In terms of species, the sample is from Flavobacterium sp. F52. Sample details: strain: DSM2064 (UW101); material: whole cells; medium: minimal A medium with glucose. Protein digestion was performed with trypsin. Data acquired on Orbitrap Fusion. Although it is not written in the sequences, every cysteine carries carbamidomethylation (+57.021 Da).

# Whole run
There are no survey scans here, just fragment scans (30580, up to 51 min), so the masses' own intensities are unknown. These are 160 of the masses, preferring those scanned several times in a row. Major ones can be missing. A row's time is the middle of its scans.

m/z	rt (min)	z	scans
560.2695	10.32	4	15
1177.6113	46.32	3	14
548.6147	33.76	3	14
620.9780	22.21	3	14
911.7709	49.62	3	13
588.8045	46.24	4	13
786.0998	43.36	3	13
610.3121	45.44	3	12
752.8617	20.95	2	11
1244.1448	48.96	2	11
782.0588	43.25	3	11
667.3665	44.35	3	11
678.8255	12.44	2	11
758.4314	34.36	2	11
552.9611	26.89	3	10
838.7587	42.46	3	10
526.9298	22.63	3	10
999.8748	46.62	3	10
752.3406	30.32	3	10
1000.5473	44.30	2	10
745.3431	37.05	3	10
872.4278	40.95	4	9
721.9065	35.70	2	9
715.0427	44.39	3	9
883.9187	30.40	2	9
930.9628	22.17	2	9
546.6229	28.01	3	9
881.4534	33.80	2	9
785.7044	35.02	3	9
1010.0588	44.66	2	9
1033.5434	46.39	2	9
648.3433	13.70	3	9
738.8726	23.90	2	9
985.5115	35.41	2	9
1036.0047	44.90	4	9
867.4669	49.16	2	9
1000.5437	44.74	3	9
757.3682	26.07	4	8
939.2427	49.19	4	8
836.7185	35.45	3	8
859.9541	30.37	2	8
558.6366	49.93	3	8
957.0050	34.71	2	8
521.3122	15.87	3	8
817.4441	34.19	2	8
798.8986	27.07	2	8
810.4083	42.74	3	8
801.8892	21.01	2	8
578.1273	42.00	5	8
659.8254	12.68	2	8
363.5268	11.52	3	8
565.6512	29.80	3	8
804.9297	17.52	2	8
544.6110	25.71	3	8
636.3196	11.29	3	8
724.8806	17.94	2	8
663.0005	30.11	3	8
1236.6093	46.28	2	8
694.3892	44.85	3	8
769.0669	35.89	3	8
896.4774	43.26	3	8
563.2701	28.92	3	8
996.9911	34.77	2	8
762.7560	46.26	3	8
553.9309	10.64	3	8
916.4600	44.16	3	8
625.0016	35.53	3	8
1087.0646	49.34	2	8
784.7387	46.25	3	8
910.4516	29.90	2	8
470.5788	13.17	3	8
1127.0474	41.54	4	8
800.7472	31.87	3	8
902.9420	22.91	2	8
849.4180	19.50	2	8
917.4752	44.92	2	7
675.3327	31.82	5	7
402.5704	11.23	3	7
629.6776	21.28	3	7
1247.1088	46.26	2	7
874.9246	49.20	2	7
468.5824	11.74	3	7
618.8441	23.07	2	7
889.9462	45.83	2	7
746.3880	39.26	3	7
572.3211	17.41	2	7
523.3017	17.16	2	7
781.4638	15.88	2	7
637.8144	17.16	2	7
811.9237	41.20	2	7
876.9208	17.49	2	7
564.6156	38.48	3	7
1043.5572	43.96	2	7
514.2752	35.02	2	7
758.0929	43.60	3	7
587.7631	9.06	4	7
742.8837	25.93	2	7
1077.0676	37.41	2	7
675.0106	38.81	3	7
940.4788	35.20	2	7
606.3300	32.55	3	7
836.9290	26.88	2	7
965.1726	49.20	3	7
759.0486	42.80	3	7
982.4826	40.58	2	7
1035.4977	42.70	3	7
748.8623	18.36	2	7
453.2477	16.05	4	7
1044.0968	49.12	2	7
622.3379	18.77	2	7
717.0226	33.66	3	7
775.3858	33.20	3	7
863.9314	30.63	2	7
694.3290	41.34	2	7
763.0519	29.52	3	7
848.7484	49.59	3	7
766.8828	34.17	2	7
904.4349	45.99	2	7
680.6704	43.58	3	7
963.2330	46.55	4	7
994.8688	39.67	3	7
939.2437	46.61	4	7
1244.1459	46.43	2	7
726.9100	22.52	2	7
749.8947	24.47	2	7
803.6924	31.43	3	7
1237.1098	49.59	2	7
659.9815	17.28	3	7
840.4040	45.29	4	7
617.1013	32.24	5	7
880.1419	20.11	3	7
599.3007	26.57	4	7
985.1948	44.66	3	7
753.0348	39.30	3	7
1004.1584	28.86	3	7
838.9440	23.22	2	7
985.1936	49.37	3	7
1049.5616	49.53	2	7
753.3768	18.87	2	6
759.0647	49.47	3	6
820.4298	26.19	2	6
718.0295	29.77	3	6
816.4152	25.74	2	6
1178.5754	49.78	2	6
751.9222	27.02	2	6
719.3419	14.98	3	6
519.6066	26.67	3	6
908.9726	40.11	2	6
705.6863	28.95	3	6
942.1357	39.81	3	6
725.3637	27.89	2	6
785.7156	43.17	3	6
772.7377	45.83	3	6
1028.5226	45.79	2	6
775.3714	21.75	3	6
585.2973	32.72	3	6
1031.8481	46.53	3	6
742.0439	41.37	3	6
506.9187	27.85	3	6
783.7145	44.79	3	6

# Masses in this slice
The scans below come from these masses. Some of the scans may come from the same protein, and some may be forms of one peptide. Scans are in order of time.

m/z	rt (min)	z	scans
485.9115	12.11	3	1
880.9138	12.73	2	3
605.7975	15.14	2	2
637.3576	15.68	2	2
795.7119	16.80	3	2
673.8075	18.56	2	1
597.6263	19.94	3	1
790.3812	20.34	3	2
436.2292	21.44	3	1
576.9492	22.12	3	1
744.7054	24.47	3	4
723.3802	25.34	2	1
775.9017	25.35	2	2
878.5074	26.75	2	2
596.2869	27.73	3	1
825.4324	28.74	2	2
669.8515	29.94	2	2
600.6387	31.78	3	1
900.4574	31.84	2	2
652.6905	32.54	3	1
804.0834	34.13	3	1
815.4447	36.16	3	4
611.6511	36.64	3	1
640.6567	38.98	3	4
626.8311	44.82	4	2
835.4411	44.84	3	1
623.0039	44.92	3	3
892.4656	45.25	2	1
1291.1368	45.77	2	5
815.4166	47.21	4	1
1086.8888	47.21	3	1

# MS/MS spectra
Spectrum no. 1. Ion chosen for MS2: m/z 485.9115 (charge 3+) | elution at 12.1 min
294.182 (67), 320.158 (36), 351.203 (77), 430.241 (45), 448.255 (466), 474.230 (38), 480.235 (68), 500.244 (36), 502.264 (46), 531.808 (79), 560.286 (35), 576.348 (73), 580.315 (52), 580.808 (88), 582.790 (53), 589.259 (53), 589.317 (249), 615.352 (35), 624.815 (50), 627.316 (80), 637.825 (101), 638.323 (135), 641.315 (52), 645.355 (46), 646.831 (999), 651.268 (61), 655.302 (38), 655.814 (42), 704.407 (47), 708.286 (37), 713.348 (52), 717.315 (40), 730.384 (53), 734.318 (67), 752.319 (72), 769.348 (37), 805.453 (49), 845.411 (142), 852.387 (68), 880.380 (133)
Peak labels:
* 294.182 = y2+ +FK
* 351.203 = y3+ +G
* 448.255 = y4+ +P
* 576.348 = y5+ +K
* 704.407 = y6+ +Q
* 805.453 = y7+ +T
* 531.808 = y9++ +RT
* 589.317 = y10++ +D
* 646.831 = y11++ +D
* 651.268 = b5+
* 752.319 = b6+ +T
* 880.380 = b7+ +Q
* 655.302 = b11++
* 430.241 = y4-H2O+
* 580.315 = y10-H2O++
* 580.808 = y10-NH3++
* 637.825 = y11-H2O++
* 638.323 = y11-NH3++
* 734.318 = b6-H2O+
* 852.387 = a7+
* 480.235 = precursor-NH3+++
* 474.230 = internal-DRTT
ID: YDDRTTQKPGFK (almost certain)

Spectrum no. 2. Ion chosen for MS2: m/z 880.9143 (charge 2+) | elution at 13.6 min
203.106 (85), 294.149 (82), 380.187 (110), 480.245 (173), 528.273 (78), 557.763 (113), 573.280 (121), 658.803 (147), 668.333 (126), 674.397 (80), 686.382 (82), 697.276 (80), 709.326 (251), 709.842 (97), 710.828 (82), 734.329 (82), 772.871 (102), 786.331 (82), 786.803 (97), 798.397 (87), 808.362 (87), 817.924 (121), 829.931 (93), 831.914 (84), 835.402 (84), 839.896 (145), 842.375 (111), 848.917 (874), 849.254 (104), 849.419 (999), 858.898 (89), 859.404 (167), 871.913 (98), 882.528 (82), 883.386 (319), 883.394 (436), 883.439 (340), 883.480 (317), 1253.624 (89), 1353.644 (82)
Peak labels:
* 294.149 = y2+ +M(ox)K
* 480.245 = y4+ +SV
* 658.803 = y11++
* 709.326 = y12++ +T
* 1353.644 = y12-CH4SO+
* 848.917 = precursor-CH4SO++
* 871.913 = precursor-H2O++
* 849.419 = precursor-CH4SO++ isotope
ID: TELTTTM(ox)TEKESVM(ox)K (highly likely)

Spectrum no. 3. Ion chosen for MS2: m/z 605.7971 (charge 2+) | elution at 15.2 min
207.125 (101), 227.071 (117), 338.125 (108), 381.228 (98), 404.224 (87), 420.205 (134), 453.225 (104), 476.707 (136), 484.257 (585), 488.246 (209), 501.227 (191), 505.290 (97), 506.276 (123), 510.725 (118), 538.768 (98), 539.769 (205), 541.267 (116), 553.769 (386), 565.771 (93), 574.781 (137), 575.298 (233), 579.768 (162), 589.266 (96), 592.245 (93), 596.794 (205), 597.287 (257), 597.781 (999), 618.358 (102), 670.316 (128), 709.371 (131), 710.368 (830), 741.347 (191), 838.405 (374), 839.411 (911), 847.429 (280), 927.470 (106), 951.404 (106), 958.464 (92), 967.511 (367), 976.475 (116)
Peak labels:
* 710.368 = y6+
* 839.411 = y7+ +E
* 420.205 = y7++
* 967.511 = y8+ +K
* 484.257 = y8++
* 501.227 = b4+
* 951.404 = b8+
* 539.769 = y9-H2O++
* 596.794 = precursor-H2O++
* 597.287 = precursor-NH3++
ID: NEKEFESSLK (highly likely)

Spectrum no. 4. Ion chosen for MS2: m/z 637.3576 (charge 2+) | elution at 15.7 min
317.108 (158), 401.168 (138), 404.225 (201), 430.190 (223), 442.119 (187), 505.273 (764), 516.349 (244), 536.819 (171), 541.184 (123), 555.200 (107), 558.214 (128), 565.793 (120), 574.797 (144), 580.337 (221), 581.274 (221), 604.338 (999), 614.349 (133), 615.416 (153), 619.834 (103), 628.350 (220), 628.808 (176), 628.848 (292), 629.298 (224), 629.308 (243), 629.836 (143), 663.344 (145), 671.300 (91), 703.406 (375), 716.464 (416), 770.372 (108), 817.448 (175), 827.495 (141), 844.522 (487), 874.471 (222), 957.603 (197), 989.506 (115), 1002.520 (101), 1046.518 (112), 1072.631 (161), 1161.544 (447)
Peak labels:
* 516.349 = y4+
* 615.416 = y5+ +V
* 716.464 = y6+ +T
* 844.522 = y7+ +Q
* 957.603 = y8+ +L
* 1072.631 = y9+ +D
* 536.819 = y9++
* 580.337 = y10++ +S
* 317.108 = b3+ +NSD
* 430.190 = b4+ +L
* 827.495 = y7-NH3+
* 628.350 = precursor-H2O++
* 628.848 = precursor-NH3++
ID: NSDLQTVQIKK (almost certain)

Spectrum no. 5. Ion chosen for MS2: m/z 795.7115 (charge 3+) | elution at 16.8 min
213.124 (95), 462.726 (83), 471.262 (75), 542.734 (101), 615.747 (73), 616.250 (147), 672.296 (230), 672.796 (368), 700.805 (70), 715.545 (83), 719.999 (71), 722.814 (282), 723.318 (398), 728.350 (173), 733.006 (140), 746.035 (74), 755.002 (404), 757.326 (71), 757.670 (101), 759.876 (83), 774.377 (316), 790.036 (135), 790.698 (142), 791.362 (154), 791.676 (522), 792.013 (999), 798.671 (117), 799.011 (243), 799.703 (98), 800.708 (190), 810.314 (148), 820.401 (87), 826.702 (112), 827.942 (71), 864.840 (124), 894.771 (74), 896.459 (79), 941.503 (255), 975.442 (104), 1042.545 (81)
Peak labels:
* 941.503 = y8+
* 471.262 = y8++
* 1042.545 = y9+ +T
* 615.747 = b10++
* 672.296 = b11++ +I
* 722.814 = b12++ +T
* 774.377 = precursor-CH4SO+++
* 790.036 = precursor-NH3+++
* 672.796 = b11++ isotope
* 723.318 = b12++ isotope
ID: SDRELHGQCM(ox)ITPQAQQEIK (about even)

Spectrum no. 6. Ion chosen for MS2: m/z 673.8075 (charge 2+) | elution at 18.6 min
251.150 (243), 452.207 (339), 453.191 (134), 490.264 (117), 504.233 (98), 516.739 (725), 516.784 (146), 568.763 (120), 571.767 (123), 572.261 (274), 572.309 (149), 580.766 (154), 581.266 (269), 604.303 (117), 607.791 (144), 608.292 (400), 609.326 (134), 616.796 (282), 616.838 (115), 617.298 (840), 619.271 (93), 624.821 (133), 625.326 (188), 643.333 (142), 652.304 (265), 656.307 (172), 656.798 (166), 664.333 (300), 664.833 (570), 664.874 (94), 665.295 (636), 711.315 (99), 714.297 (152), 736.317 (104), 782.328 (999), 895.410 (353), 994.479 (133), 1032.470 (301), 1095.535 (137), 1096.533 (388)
Peak labels:
* 504.233 = y4+
* 619.271 = y5+ +D
* 782.328 = y6+ +Y
* 895.410 = y7+ +I
* 1032.470 = y8+ +H
* 516.739 = y8++
* 580.766 = y9++ +Q
* 452.207 = b3+ +WQH
* 571.767 = y9-H2O++
* 572.261 = y9-NH3++
* 711.315 = b5-NH3+
* 665.295 = precursor-NH3++
* 251.150 = internal-HI
ID: WQHIYDEEAR (almost certain)

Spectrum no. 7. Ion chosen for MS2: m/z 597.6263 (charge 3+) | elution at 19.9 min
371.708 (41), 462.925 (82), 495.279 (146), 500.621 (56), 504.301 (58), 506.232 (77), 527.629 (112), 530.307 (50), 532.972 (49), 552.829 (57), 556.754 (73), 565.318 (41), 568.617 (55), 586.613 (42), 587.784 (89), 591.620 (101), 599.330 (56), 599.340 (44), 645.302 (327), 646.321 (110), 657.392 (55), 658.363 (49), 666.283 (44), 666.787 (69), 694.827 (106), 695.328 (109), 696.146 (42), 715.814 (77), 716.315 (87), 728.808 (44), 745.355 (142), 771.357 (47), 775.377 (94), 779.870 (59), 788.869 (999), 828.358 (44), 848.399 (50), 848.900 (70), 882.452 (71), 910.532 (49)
Peak labels:
* 530.307 = y4+
* 658.363 = y5+ +Q
* 882.452 = y7+ +SH
* 587.784 = y9++ +YE
* 645.302 = y10++ +D
* 694.827 = y11++ +V
* 745.355 = y12++ +T
* 788.869 = y13++ +S
* 779.870 = y13-H2O++
* 591.620 = precursor-H2O+++
* 695.328 = y11++ isotope
ID: TISTVDYESHQHFVK (almost certain)

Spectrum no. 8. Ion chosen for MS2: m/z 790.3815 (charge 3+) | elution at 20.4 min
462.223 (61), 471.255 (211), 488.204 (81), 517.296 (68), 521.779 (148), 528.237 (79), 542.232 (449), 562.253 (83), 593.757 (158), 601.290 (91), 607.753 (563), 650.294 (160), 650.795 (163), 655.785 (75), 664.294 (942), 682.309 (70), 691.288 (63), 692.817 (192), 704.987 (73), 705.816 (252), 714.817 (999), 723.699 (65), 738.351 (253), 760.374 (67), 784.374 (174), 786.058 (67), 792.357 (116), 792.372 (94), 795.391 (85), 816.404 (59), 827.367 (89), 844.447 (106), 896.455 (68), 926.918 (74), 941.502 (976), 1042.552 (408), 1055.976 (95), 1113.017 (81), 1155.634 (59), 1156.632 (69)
Peak labels:
* 517.296 = y4+
* 844.447 = y7+ +QAQ
* 941.502 = y8+ +P
* 471.255 = y8++
* 1042.552 = y9+ +T
* 521.779 = y9++
* 1155.634 = y10+ +I
* 816.404 = y14++
* 488.204 = b4+
* 601.290 = b5+ +L
* 738.351 = b6+ +H
* 462.223 = b8++ +GQ
* 542.232 = b9++ +C
* 607.753 = b10++ +M
* 664.294 = b11++ +I
* 714.817 = b12++ +T
* 827.367 = b14++ +PQ
* 926.918 = b16++ +AQ
* 655.785 = b11-NH3++
* 705.816 = b12-H2O++
* 784.374 = precursor-H2O+++
* 682.309 = internal-PQAQQE
* 1156.632 = y10+ isotope
ID: SDRELHGQCMITPQAQQEIK (almost certain)

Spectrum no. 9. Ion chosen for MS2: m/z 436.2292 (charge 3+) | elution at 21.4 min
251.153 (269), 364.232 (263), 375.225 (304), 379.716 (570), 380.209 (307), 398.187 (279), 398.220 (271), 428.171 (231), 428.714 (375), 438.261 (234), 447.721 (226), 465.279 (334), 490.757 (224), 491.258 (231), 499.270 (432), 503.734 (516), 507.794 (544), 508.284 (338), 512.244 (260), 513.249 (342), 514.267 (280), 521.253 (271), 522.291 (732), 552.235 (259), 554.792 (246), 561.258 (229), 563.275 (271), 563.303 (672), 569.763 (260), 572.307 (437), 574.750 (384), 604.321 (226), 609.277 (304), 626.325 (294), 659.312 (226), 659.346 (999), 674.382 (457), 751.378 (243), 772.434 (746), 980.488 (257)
Peak labels:
* 375.225 = y3+ +LDK
* 522.291 = y4+ +F
* 659.346 = y5+ +H
* 772.434 = y6+ +L
* 507.794 = y8++ +NK
* 572.307 = y9++ +E
* 499.270 = y8-NH3++
* 563.303 = y9-H2O++
* 514.267 = b8-H2O++
* 398.220 = internal-LHF
* 513.249 = internal-HFLD
ID: YENKLHFLDK (almost certain)

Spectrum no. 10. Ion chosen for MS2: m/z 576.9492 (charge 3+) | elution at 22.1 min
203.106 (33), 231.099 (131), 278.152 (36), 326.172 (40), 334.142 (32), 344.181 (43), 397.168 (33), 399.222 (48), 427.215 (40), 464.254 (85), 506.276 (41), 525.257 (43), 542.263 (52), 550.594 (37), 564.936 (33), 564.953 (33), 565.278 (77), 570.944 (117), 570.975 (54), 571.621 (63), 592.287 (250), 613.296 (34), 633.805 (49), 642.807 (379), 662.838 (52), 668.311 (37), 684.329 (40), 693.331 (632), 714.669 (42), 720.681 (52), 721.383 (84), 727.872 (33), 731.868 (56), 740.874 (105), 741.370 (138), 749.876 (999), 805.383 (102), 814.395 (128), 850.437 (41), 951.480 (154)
Peak labels:
* 278.152 = y2+ +MK
* 464.254 = y4+ +SV
* 721.383 = y6+ +KE
* 850.437 = y7+ +E
* 951.480 = y8+ +T
* 592.287 = y10++ +TM
* 642.807 = y11++ +T
* 693.331 = y12++ +T
* 749.876 = y13++ +L
* 814.395 = y14++ +E
* 231.099 = b2+ +TE
* 344.181 = b3+ +L
* 633.805 = y11-H2O++
* 684.329 = y12-H2O++
* 740.874 = y13-H2O++
* 741.370 = y13-NH3++
* 805.383 = y14-H2O++
* 326.172 = b3-H2O+
* 427.215 = b4-H2O+
* 668.311 = b12-NH3++
* 203.106 = a2+
* 570.944 = precursor-H2O+++
* 334.142 = internal-TTM
ID: TELTTTMTEKESVMK (almost certain)

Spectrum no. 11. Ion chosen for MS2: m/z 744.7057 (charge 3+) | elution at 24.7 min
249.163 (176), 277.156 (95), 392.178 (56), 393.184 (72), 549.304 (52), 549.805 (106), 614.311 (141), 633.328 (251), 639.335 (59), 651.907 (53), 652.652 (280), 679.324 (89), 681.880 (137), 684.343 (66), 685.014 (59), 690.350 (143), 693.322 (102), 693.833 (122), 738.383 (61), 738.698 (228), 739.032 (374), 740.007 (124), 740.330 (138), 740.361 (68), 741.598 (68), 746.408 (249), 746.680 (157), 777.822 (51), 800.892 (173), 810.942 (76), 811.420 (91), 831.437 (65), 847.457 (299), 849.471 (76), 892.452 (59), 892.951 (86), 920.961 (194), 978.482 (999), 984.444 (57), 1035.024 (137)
Peak labels: no ion series assigned
ID: none found

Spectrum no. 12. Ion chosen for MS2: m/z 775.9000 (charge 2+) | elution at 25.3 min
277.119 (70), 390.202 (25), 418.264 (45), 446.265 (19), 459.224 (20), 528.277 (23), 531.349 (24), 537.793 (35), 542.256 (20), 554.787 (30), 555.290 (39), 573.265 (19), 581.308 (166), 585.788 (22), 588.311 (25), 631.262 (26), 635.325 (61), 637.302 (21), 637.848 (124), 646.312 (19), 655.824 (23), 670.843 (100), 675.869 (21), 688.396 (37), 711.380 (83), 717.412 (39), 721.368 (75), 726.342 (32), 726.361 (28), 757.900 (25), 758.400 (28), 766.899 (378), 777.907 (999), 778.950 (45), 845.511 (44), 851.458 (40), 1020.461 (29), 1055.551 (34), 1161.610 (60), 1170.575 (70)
Peak labels:
* 418.264 = y4+
* 531.349 = y5+ +L
* 717.412 = y7+ +GE
* 845.511 = y8+ +K
* 537.793 = y10++ +ND
* 1161.610 = y11+ +S
* 581.308 = y11++
* 637.848 = y12++ +I
* 711.380 = y13++ +F
* 277.119 = b2+ +EF
* 390.202 = b3+ +I
* 1020.461 = b9+
* 646.312 = b12++ +LTG
* 459.224 = b4-H2O+
* 573.265 = b5-H2O+
* 637.302 = b12-H2O++
* 766.899 = precursor-H2O++
ID: EFISNDKGELTGLK (highly likely)

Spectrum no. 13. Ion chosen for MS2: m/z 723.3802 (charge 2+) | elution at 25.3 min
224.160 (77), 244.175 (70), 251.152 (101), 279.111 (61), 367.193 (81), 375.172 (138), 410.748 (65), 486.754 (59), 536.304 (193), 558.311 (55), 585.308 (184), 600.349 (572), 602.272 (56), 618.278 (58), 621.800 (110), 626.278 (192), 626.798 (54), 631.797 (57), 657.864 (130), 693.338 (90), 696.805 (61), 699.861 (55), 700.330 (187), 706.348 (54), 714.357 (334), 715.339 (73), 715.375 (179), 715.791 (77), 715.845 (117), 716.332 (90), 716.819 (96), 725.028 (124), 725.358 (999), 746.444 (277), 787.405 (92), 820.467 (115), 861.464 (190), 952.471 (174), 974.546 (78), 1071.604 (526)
Peak labels: no ion series assigned
ID: unknown

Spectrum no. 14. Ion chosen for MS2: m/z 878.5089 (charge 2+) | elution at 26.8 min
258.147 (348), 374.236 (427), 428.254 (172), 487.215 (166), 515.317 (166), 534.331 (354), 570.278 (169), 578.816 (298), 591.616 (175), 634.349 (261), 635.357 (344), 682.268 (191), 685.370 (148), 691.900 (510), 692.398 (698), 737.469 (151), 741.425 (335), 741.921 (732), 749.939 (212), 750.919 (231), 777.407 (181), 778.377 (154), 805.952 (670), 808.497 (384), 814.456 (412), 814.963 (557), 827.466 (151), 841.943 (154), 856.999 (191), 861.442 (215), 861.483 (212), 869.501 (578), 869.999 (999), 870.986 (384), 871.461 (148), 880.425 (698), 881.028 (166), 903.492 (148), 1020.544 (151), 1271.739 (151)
Peak labels:
* 374.236 = y3+ +VQK
* 737.469 = y6+ +HLL
* 808.497 = y7+ +A
* 814.456 = y14++
* 634.349 = b5+
* 578.816 = b10++
* 635.357 = b11++ +L
* 691.900 = b12++ +L
* 741.425 = b13++ +V
* 258.147 = y2-NH3+
* 805.952 = y14-NH3++
* 869.501 = precursor-H2O++
* 869.999 = precursor-NH3++
* 692.398 = b12++ isotope
* 814.963 = y14++ isotope
ID: KKEFTSNLAHLLVQK (almost certain)

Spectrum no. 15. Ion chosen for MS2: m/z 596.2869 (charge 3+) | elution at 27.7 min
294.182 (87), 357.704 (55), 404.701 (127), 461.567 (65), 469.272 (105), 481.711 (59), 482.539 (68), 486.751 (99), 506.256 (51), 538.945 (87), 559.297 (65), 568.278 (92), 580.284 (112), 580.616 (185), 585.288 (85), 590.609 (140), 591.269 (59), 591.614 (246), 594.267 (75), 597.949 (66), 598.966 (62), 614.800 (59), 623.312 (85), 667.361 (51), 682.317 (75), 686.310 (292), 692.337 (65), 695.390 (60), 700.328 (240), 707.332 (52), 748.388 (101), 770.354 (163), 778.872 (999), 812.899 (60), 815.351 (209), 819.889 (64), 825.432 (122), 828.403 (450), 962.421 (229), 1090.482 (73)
Peak labels:
* 294.182 = y2+ +FK
* 700.328 = y5+ +YEN
* 815.351 = y6+ +D
* 962.421 = y7+ +F
* 481.711 = y7++
* 1090.482 = y8+ +Q
* 594.267 = y9++ +P
* 686.310 = y11++ +PS
* 778.872 = y13++ +GK
* 828.403 = y14++ +V
* 825.432 = b8+
* 486.751 = b9++ +F
* 682.317 = y5-H2O+
* 770.354 = y13-NH3++
* 819.889 = y14-NH3++
* 404.701 = b8-NH3++
* 590.609 = precursor-NH3+++
ID: MVGKPSPQFDYENFK (almost certain)

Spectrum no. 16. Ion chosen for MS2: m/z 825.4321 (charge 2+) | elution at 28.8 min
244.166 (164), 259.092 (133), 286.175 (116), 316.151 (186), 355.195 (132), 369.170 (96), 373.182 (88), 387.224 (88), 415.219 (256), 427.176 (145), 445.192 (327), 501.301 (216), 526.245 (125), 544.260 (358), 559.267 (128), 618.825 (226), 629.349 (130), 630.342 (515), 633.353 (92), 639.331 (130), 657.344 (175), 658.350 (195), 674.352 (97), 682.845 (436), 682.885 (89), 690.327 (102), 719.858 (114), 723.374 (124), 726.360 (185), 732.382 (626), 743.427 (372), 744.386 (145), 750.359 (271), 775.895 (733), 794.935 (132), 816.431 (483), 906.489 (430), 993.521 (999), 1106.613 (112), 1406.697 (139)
Peak labels:
* 244.166 = y2+ +PK
* 501.301 = y4+ +KE
* 630.342 = y5+ +E
* 743.427 = y6+ +I
* 906.489 = y7+ +Y
* 993.521 = y8+ +S
* 1106.613 = y9+ +I
* 682.845 = y11++ +EE
* 732.382 = y12++ +V
* 775.895 = y13++ +S
* 286.175 = b3+ +VSV
* 415.219 = b4+ +E
* 544.260 = b5+ +E
* 657.344 = b6+ +I
* 639.331 = b11++
* 1406.697 = b12+ +E
* 355.195 = y3-H2O+
* 723.374 = y12-H2O++
* 526.245 = b5-H2O+
* 726.360 = b7-H2O+
* 387.224 = a4+
* 629.349 = a6+
* 816.431 = precursor-H2O++
* 259.092 = internal-EE
* 316.151 = internal-SVE
* 445.192 = internal-SVEE
ID: VSVEEISYIEKEPK (almost certain)

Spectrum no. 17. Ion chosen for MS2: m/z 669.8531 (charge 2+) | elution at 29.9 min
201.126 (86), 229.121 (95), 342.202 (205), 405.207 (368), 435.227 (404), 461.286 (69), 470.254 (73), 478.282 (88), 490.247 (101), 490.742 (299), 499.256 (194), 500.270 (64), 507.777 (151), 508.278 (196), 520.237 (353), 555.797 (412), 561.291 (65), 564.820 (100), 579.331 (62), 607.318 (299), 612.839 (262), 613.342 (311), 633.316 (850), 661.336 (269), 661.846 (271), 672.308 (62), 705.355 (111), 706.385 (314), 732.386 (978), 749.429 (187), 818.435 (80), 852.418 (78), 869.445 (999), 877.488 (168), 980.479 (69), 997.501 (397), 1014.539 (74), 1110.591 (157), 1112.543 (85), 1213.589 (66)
Peak labels:
* 405.207 = y3+ +TER
* 520.237 = y4+ +D
* 633.316 = y5+ +I
* 732.386 = y6+ +V
* 869.445 = y7+ +H
* 435.227 = y7++
* 997.501 = y8+ +Q
* 499.256 = y8++
* 1110.591 = y9+ +I
* 555.797 = y9++
* 229.121 = b2+ +DI
* 342.202 = b3+ +I
* 470.254 = b4+ +Q
* 607.318 = b5+ +H
* 706.385 = b6+ +V
* 852.418 = y7-NH3+
* 980.479 = y8-NH3+
* 490.247 = y8-H2O++
* 490.742 = y8-NH3++
* 201.126 = a2+
* 661.336 = precursor-NH3++
ID: DIIQHVIDTER (almost certain)

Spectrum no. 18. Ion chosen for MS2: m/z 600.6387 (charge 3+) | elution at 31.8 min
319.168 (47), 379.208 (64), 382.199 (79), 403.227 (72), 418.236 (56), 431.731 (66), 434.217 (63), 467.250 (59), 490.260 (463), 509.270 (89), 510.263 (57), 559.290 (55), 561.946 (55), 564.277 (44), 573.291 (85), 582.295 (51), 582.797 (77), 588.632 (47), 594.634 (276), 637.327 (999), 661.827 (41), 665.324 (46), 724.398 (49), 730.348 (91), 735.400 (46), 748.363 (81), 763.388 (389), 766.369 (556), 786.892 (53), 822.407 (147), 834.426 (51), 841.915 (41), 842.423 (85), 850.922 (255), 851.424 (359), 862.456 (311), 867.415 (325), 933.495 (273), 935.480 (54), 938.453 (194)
Peak labels:
* 403.227 = y3+ +EVR
* 490.260 = y4+ +S
* 637.327 = y5+ +F
* 319.168 = y5++
* 766.369 = y6+ +E
* 867.415 = y7+ +T
* 434.217 = y7++
* 938.453 = y8+ +A
* 661.827 = y12++
* 730.348 = y13++ +H
* 786.892 = y14++ +I
* 822.407 = y15++ +A
* 850.922 = y16++ +G
* 763.388 = b8+
* 382.199 = b8++
* 862.456 = b9+ +V
* 431.731 = b9++
* 933.495 = b10+ +A
* 467.250 = b10++
* 582.295 = b12++ +TE
* 748.363 = y6-H2O+
* 510.263 = y9-H2O++
* 841.915 = y16-H2O++
* 573.291 = b12-H2O++
* 594.634 = precursor-H2O+++
* 379.208 = internal-GAIH
* 851.424 = y16++ isotope
ID: VGAIHPGMVATEFSEVR (almost certain)

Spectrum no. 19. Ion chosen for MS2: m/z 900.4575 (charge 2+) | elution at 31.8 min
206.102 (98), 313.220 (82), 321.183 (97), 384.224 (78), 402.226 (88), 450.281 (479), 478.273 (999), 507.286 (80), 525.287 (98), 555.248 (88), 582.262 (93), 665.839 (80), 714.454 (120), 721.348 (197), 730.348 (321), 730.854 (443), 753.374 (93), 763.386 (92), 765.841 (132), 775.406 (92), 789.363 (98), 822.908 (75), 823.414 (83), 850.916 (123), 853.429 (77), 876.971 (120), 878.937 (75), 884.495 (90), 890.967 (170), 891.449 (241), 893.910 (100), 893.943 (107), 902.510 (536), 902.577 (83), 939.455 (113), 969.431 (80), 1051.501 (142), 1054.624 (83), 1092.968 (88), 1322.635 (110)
Same neutral mass as scan 18, in a different charge state and at about the same time. Shared peaks include that scan's b8+, y13++ and y16++.
Peak labels:
* 1322.635 = y12+
* 730.348 = y13++ +H
* 850.916 = y16++ +GAI
* 478.273 = b5+
* 763.386 = b8+ +PGM
* 721.348 = y13-H2O++
* 450.281 = a5+
* 891.449 = precursor-H2O++
* 730.854 = y13++ isotope
ID: VGAIHPGMVATEFSEVR (highly likely)

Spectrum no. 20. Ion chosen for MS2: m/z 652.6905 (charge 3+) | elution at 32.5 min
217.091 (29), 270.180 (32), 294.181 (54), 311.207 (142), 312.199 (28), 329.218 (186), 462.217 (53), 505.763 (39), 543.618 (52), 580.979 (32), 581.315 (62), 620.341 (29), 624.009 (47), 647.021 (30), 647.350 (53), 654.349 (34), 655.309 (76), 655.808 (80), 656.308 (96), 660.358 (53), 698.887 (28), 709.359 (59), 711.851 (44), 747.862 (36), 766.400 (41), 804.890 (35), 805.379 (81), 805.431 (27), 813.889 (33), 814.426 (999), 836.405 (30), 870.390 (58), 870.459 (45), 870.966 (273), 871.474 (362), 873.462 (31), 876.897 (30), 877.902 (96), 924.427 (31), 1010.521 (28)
Peak labels:
* 462.217 = y4+
* 660.358 = y6+ +VV
* 873.462 = y8+ +NV
* 1010.521 = y9+ +H
* 505.763 = y9++
* 709.359 = y12++ +LMY
* 814.426 = y14++ +PI
* 870.966 = y15++ +L
* 580.979 = y15+++
* 329.218 = b3+ +SKL
* 270.180 = b5++ +PI
* 805.431 = b14++
* 311.207 = b3-H2O+
* 647.021 = precursor-NH3+++
* 581.315 = y15+++ isotope
* 647.350 = precursor-NH3+++ isotope
* 871.474 = y15++ isotope
ID: SKLPILMYHNVVVDEAK (almost certain)

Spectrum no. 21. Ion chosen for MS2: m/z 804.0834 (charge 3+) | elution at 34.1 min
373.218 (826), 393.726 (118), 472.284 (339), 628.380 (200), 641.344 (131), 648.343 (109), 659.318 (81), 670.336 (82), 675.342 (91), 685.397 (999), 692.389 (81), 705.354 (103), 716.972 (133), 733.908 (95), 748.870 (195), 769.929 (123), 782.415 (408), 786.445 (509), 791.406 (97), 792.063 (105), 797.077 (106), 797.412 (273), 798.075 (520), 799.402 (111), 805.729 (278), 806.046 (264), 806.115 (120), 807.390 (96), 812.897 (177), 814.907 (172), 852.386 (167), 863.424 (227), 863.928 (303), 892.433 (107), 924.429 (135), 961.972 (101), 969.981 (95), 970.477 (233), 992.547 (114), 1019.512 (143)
Peak labels:
* 373.218 = y3+ +PTR
* 472.284 = y4+ +V
* 628.380 = y6+ +GV
* 685.397 = y7+ +G
* 786.445 = y8+ +T
* 393.726 = y8++
* 659.318 = y13++
* 814.907 = y16++ +PIT
* 782.415 = b7+
* 992.547 = b9+ +PI
* 705.354 = b13++
* 748.870 = b14++ +S
* 812.897 = b15++ +Q
* 863.424 = b16++ +T
* 969.981 = b19++ +GGV
* 1019.512 = b20++ +V
* 798.075 = precursor-H2O+++
* 863.928 = b16++ isotope
ID: TGYPHLLPITNSDSQTGGVVPTR (highly likely)

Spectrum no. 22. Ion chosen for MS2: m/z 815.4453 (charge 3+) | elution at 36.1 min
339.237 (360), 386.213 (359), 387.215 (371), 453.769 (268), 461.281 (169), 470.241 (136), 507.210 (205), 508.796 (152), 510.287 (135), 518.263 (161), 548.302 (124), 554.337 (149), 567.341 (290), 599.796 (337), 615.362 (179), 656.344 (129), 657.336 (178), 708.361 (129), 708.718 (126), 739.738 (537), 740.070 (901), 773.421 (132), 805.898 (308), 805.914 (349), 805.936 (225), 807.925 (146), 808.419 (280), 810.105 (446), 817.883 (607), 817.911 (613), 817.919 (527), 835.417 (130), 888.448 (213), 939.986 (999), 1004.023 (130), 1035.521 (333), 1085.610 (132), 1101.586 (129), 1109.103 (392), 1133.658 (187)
Peak labels:
* 386.213 = y3+ +PNR
* 615.362 = y5+ +TK
* 773.421 = y7+ +GT
* 387.215 = y7++
* 888.448 = y8+ +D
* 1035.521 = y9+ +F
* 518.263 = y9++
* 599.796 = y10++ +Y
* 656.344 = y11++ +L
* 939.986 = y17++
* 1004.023 = y18++ +K
* 1109.103 = y20++ +PL
* 739.738 = y20+++
* 1133.658 = b11+
* 567.341 = b11++
* 508.796 = b10-H2O++
* 339.237 = internal-PLK
* 740.070 = y20+++ isotope
ID: NLPLKPLGSNVLYFDGTTKPNR (highly likely)

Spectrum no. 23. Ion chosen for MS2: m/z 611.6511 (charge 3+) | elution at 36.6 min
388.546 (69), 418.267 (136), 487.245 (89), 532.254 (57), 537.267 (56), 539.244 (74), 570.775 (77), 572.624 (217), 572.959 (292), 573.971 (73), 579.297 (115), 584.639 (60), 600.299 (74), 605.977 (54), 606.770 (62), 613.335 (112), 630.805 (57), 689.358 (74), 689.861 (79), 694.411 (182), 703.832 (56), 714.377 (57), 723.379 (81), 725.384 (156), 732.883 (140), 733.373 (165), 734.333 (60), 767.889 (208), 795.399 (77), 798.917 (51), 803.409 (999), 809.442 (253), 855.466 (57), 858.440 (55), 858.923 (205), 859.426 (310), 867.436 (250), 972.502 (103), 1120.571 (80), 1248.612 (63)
Peak labels:
* 418.267 = y4+
* 694.411 = y6+ +YI
* 809.442 = y7+ +D
* 972.502 = y8+ +Y
* 1248.612 = y10+ +EF
* 767.889 = y13++ +ASK
* 803.409 = y14++ +A
* 867.436 = y15++ +Q
* 714.377 = b7+
* 858.440 = y15-H2O++
* 858.923 = y15-NH3++
* 605.977 = precursor-NH3+++
* 859.426 = y15-NH3++ isotope
ID: VQAASKEFYDYIGTLK (almost certain)

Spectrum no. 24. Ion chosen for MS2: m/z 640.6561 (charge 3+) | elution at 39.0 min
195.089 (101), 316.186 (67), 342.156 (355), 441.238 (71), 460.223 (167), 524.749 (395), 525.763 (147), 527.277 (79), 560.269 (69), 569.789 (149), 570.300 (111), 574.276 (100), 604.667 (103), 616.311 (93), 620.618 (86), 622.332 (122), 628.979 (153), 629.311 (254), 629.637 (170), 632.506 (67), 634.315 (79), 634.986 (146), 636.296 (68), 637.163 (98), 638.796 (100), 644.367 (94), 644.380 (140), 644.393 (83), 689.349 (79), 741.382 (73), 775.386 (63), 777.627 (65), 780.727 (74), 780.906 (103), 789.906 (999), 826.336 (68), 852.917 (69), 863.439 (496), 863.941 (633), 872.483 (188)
Peak labels:
* 644.367 = y5+
* 872.483 = y7+ +VE
* 569.789 = y9++ +HE
* 634.315 = y10++ +E
* 741.382 = y12++ +TI
* 789.906 = y13++ +P
* 863.439 = y14++ +F
* 195.089 = b2+ +GH
* 342.156 = b3+ +F
* 460.223 = b8++
* 524.749 = b9++ +E
* 574.276 = b10++ +V
* 638.796 = b11++ +E
* 780.906 = y13-H2O++
* 634.986 = precursor-NH3+++
* 863.941 = y14++ isotope
ID: GHFPTIEHEVEDLIQR (almost certain)

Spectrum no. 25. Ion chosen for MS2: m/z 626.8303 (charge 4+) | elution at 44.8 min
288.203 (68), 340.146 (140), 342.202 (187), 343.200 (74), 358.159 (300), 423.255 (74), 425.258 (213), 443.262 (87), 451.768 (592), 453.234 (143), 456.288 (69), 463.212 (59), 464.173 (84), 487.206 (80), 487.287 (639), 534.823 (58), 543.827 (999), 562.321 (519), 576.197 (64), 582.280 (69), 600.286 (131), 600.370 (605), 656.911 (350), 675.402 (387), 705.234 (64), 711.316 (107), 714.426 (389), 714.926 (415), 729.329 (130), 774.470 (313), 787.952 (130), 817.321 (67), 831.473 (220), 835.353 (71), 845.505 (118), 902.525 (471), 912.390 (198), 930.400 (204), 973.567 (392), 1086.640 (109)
Peak labels:
* 288.203 = y2+ +LR
* 425.258 = y3+ +H
* 562.321 = y4+ +H
* 675.402 = y5+ +L
* 774.470 = y6+ +V
* 845.505 = y7+ +A
* 423.255 = y7++
* 902.525 = y8+ +G
* 451.768 = y8++
* 973.567 = y9+ +A
* 487.287 = y9++
* 1086.640 = y10+ +L
* 543.827 = y10++
* 600.370 = y11++ +I
* 656.911 = y12++ +I
* 714.426 = y13++ +D
* 787.952 = y14++ +F
* 831.473 = y15++ +S
* 358.159 = b3+ +EID
* 600.286 = b5+ +LE
* 729.329 = b6+ +E
* 930.400 = b8+ +NS
* 340.146 = b3-H2O+
* 453.234 = b4-H2O+
* 582.280 = b5-H2O+
* 711.316 = b6-H2O+
* 912.390 = b8-H2O+
* 342.202 = internal-IDL
* 464.173 = internal-NSFD
* 714.926 = y13++ isotope
ID: EIDLEENSFDIILAGAVLHHLR (almost certain)

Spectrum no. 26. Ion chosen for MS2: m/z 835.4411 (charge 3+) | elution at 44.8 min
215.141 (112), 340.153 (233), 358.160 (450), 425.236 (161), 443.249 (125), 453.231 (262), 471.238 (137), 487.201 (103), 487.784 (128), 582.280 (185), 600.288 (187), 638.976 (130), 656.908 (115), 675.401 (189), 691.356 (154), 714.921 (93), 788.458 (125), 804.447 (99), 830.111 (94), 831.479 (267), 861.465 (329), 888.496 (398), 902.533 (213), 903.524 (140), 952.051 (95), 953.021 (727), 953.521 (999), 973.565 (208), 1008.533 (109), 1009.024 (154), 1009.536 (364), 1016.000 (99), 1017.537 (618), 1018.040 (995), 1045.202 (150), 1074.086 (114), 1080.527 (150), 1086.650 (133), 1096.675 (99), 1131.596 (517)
The same neutral mass as scan 25, at another charge and at about the same time. Recurring here: that scan's b3+, b5+, y5+, y8+, y9+, y10+, y12++ and y15++.
Peak labels:
* 675.401 = y5+
* 902.533 = y8+ +GAV
* 973.565 = y9+ +A
* 1086.650 = y10+ +L
* 656.908 = y12++ +II
* 831.479 = y15++ +SFD
* 888.496 = y16++ +N
* 953.021 = y17++ +E
* 1017.537 = y18++ +E
* 1074.086 = y19++ +L
* 1131.596 = y20++ +D
* 358.160 = b3+ +EID
* 471.238 = b4+ +L
* 600.288 = b5+ +E
* 443.249 = y8-NH3++
* 1008.533 = y18-H2O++
* 1009.024 = y18-NH3++
* 340.153 = b3-H2O+
* 453.231 = b4-H2O+
* 582.280 = b5-H2O+
* 215.141 = a2+
* 487.201 = internal-DLEE
* 953.521 = y17++ isotope
* 1018.040 = y18++ isotope
ID: EIDLEENSFDIILAGAVLHHLR (almost certain)

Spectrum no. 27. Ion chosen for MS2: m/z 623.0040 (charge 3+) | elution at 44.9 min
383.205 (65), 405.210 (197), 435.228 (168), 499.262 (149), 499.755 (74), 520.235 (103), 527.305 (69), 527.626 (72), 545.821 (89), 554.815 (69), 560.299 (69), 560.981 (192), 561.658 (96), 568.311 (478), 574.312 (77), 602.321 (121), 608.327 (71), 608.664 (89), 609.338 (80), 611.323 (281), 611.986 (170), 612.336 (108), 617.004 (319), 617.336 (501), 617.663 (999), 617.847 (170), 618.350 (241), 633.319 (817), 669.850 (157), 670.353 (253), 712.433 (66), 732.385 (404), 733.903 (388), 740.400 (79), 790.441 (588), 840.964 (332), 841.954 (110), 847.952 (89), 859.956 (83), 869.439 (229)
Compared with scan 17, this peptide measures about 528.30 Da heavier. The peaks in common include scan 17's y3+, y4+, y5+, y6+, y7+, y7++ and y8++.
Peak labels:
* 405.210 = y3+ +TER
* 520.235 = y4+ +D
* 633.319 = y5+ +I
* 732.385 = y6+ +V
* 869.439 = y7+ +H
* 435.228 = y7++
* 499.262 = y8++ +Q
* 612.336 = y10++ +II
* 669.850 = y11++ +D
* 733.903 = y12++ +K
* 790.441 = y13++ +I
* 840.964 = y14++ +T
* 560.981 = y14+++
* 568.311 = b9++
* 617.847 = b10++ +V
* 383.205 = b3-H2O+
* 740.400 = b6-NH3+
* 609.338 = b10-NH3++
* 617.004 = precursor-H2O+++
* 617.336 = precursor-NH3+++
* 618.350 = b10++ isotope
* 670.353 = y11++ isotope
ID: WTIKDIIQHVIDTER (almost certain)

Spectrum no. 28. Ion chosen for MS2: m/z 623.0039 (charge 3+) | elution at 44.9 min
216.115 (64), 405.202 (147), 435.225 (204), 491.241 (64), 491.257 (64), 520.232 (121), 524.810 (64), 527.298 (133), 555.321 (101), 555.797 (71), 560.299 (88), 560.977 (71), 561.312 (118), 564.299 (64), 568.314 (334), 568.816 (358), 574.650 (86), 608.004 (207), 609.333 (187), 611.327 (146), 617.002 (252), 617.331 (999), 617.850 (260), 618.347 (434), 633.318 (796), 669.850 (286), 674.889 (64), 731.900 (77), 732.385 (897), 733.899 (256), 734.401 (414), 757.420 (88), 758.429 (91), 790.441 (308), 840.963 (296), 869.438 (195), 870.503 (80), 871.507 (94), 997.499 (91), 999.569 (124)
Same precursor as scan 27 and at about the same time. Shared peaks include scan 27's y6+, y7+, y7++, y11++, y12++, y13++, y14++ and y14+++.
Peak labels:
* 520.232 = y4+
* 633.318 = y5+ +I
* 732.385 = y6+ +V
* 869.438 = y7+ +H
* 435.225 = y7++
* 997.499 = y8+ +Q
* 555.797 = y9++ +I
* 669.850 = y11++ +DI
* 733.899 = y12++ +K
* 790.441 = y13++ +I
* 527.298 = y13+++
* 840.963 = y14++ +T
* 560.977 = y14+++
* 757.420 = b6+
* 870.503 = b7+ +I
* 568.314 = b9++ +QH
* 617.850 = b10++ +V
* 731.900 = b12++ +ID
* 609.333 = b10-NH3++
* 617.002 = precursor-H2O+++
* 617.331 = precursor-NH3+++
* 561.312 = y14+++ isotope
* 568.816 = b9++ isotope
* 734.401 = y12++ isotope
ID: WTIKDIIQHVIDTER (almost certain)

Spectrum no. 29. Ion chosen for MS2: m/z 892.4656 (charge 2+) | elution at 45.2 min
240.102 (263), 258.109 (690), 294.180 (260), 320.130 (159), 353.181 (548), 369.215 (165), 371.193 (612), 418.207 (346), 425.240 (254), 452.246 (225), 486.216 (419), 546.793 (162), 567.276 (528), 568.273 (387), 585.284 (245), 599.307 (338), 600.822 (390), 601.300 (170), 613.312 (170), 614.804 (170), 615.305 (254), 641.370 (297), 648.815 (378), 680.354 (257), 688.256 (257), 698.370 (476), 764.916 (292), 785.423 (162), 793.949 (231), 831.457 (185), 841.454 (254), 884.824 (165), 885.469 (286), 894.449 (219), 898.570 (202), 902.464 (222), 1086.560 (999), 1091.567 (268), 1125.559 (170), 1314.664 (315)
Peak labels:
* 294.180 = y2+ +FK
* 641.370 = y5+ +LAY
* 902.464 = y7+ +NF
* 1086.560 = y9+ +PS
* 1314.664 = y11+ +DL
* 258.109 = b2+ +EQ
* 371.193 = b3+ +I
* 585.284 = b5+ +VD
* 698.370 = b6+ +L
* 240.102 = b2-H2O+
* 353.181 = b3-H2O+
* 452.246 = b4-H2O+
* 567.276 = b5-H2O+
* 680.354 = b6-H2O+
* 1125.559 = b10-H2O+
* 425.240 = internal-VDLP
ID: EQIVDLPSNFLAYFK (almost certain)

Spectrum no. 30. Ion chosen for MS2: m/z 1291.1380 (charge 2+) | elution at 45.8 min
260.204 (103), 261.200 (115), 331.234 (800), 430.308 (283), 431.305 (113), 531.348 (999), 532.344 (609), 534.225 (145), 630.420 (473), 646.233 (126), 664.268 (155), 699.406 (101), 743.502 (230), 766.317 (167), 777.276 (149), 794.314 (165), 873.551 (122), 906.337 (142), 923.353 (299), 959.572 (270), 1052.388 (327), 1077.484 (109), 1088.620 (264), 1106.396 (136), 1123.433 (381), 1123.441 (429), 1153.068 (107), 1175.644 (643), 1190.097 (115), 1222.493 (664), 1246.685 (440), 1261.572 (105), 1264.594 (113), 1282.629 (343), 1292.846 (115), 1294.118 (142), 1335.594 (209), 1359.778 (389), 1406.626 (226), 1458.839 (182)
Peak labels:
* 331.234 = y3+ +ALK
* 430.308 = y4+ +V
* 531.348 = y5+ +T
* 630.420 = y6+ +V
* 743.502 = y7+ +L
* 959.572 = y9+ +SE
* 1088.620 = y10+ +E
* 1175.644 = y11+ +S
* 1246.685 = y12+ +A
* 1359.778 = y13+ +L
* 1458.839 = y14+ +V
* 534.225 = b5+
* 794.314 = b7+ +EM
* 923.353 = b8+ +E
* 1052.388 = b9+ +E
* 1123.433 = b10+ +A
* 1222.493 = b11+ +V
* 1335.594 = b12+ +L
* 1406.626 = b13+ +A
* 777.276 = b7-NH3+
* 906.337 = b8-NH3+
* 1106.396 = b10-NH3+
* 766.317 = a7+
* 1282.629 = precursor-NH3++
ID: FGSNQEMEEAVLASESELVTVALK (almost certain)

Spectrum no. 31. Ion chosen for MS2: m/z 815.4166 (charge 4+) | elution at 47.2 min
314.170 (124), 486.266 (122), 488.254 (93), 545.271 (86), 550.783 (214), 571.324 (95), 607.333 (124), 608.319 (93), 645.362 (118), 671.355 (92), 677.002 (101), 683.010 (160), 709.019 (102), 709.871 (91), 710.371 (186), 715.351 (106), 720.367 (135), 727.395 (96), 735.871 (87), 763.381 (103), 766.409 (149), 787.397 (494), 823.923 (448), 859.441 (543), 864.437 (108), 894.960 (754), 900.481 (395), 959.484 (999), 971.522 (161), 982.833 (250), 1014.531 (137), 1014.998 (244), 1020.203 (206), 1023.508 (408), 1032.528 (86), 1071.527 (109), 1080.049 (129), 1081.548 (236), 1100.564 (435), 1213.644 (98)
Peak labels:
* 1032.528 = y9+
* 709.871 = y13++
* 766.409 = y14++ +L
* 823.923 = y15++ +D
* 859.441 = y16++ +A
* 894.960 = y17++ +A
* 959.484 = y18++ +E
* 1023.508 = y19++ +Q
* 1080.049 = y20++ +L
* 720.367 = y20+++
* 763.381 = y21+++ +E
* 1020.203 = y28+++
* 314.170 = b3+ +AEI
* 787.397 = b7+
* 900.481 = b8+ +I
* 971.522 = b9+ +A
* 486.266 = b9++
* 1100.564 = b10+ +E
* 550.783 = b10++
* 1213.644 = b11+ +L
* 607.333 = b11++
* 671.355 = b12++ +Q
* 735.871 = b13++ +E
* 864.437 = b16++ +AAD
* 1014.531 = y9-H2O+
* 1014.998 = y19-NH3++
* 1071.527 = y20-NH3++
* 488.254 = internal-IMDK
ID: AEIMDKVIAELQEAADLMLAADDKNVTVNK (highly likely)

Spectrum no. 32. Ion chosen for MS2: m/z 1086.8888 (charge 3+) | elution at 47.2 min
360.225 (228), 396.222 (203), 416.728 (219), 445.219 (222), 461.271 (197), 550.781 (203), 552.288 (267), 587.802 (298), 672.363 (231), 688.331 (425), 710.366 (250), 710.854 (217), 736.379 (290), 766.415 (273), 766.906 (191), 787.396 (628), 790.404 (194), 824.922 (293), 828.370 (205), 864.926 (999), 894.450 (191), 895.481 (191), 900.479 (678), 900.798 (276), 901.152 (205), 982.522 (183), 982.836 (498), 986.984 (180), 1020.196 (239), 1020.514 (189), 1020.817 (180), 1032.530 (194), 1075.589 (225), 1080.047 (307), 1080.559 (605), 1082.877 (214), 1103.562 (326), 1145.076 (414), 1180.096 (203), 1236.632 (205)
Same neutral mass as scan 31, at another charge and at about the same time. The peaks in common include that scan's b7+, b8+, b10++, y9+, y14++, y20++ and y28+++.
Peak labels:
* 360.225 = y3+ +VNK
* 461.271 = y4+ +T
* 1032.530 = y9+
* 1103.562 = y10+ +A
* 552.288 = y10++
* 587.802 = y11++ +A
* 766.415 = y14++ +LML
* 1080.047 = y20++
* 1180.096 = y22++ +AE
* 1236.632 = y23++ +I
* 1020.196 = y28+++
* 445.219 = b4+
* 688.331 = b6+ +DK
* 787.396 = b7+ +V
* 900.479 = b8+ +I
* 550.781 = b10++ +AE
ID: AEIMDKVIAELQEAADLMLAADDKNVTVNK (highly likely)

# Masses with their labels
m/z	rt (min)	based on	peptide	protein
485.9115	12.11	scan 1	YDDRTTQKPGFK	-
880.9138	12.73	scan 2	TELTTTM(ox)TEKESVM(ox)K	-
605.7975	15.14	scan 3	NEKEFESSLK	-
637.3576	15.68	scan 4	NSDLQTVQIKK	-
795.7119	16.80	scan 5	SDRELHGQCM(ox)ITPQAQQEIK (uncertain)	-
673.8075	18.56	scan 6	WQHIYDEEAR	-
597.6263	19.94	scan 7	TISTVDYESHQHFVK	-
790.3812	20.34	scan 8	SDRELHGQCMITPQAQQEIK	-
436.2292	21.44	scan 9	YENKLHFLDK	-
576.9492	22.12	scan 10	TELTTTMTEKESVMK	-
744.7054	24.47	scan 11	unknown	-
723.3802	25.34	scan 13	unknown	-
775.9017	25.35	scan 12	EFISNDKGELTGLK	-
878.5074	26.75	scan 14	KKEFTSNLAHLLVQK	-
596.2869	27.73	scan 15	MVGKPSPQFDYENFK	-
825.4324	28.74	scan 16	VSVEEISYIEKEPK	-
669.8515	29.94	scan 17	DIIQHVIDTER	DinB superfamily protein (A0AAC9D381)
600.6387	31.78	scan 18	VGAIHPGMVATEFSEVR	-
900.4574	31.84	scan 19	VGAIHPGMVATEFSEVR	-
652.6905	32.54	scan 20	SKLPILMYHNVVVDEAK	-
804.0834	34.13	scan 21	TGYPHLLPITNSDSQTGGVVPTR	-
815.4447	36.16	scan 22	NLPLKPLGSNVLYFDGTTKPNR	-
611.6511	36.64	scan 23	VQAASKEFYDYIGTLK	-
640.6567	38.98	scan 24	GHFPTIEHEVEDLIQR	-
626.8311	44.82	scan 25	EIDLEENSFDIILAGAVLHHLR	-
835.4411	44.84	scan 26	EIDLEENSFDIILAGAVLHHLR	-
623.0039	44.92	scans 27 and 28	WTIKDIIQHVIDTER	DinB superfamily protein (A0AAC9D381)
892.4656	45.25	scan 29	EQIVDLPSNFLAYFK	-
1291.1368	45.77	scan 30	FGSNQEMEEAVLASESELVTVALK	-
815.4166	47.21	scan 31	AEIMDKVIAELQEAADLMLAADDKNVTVNK	-
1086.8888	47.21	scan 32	AEIMDKVIAELQEAADLMLAADDKNVTVNK	-

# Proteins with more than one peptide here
- Scans 17, 27 and 28: 2 peptides of DinB superfamily protein (BB050_03718, A0AAC9D381, Flavobacterium anhuiense). These scans cover residues 59-73 of its 171 residues.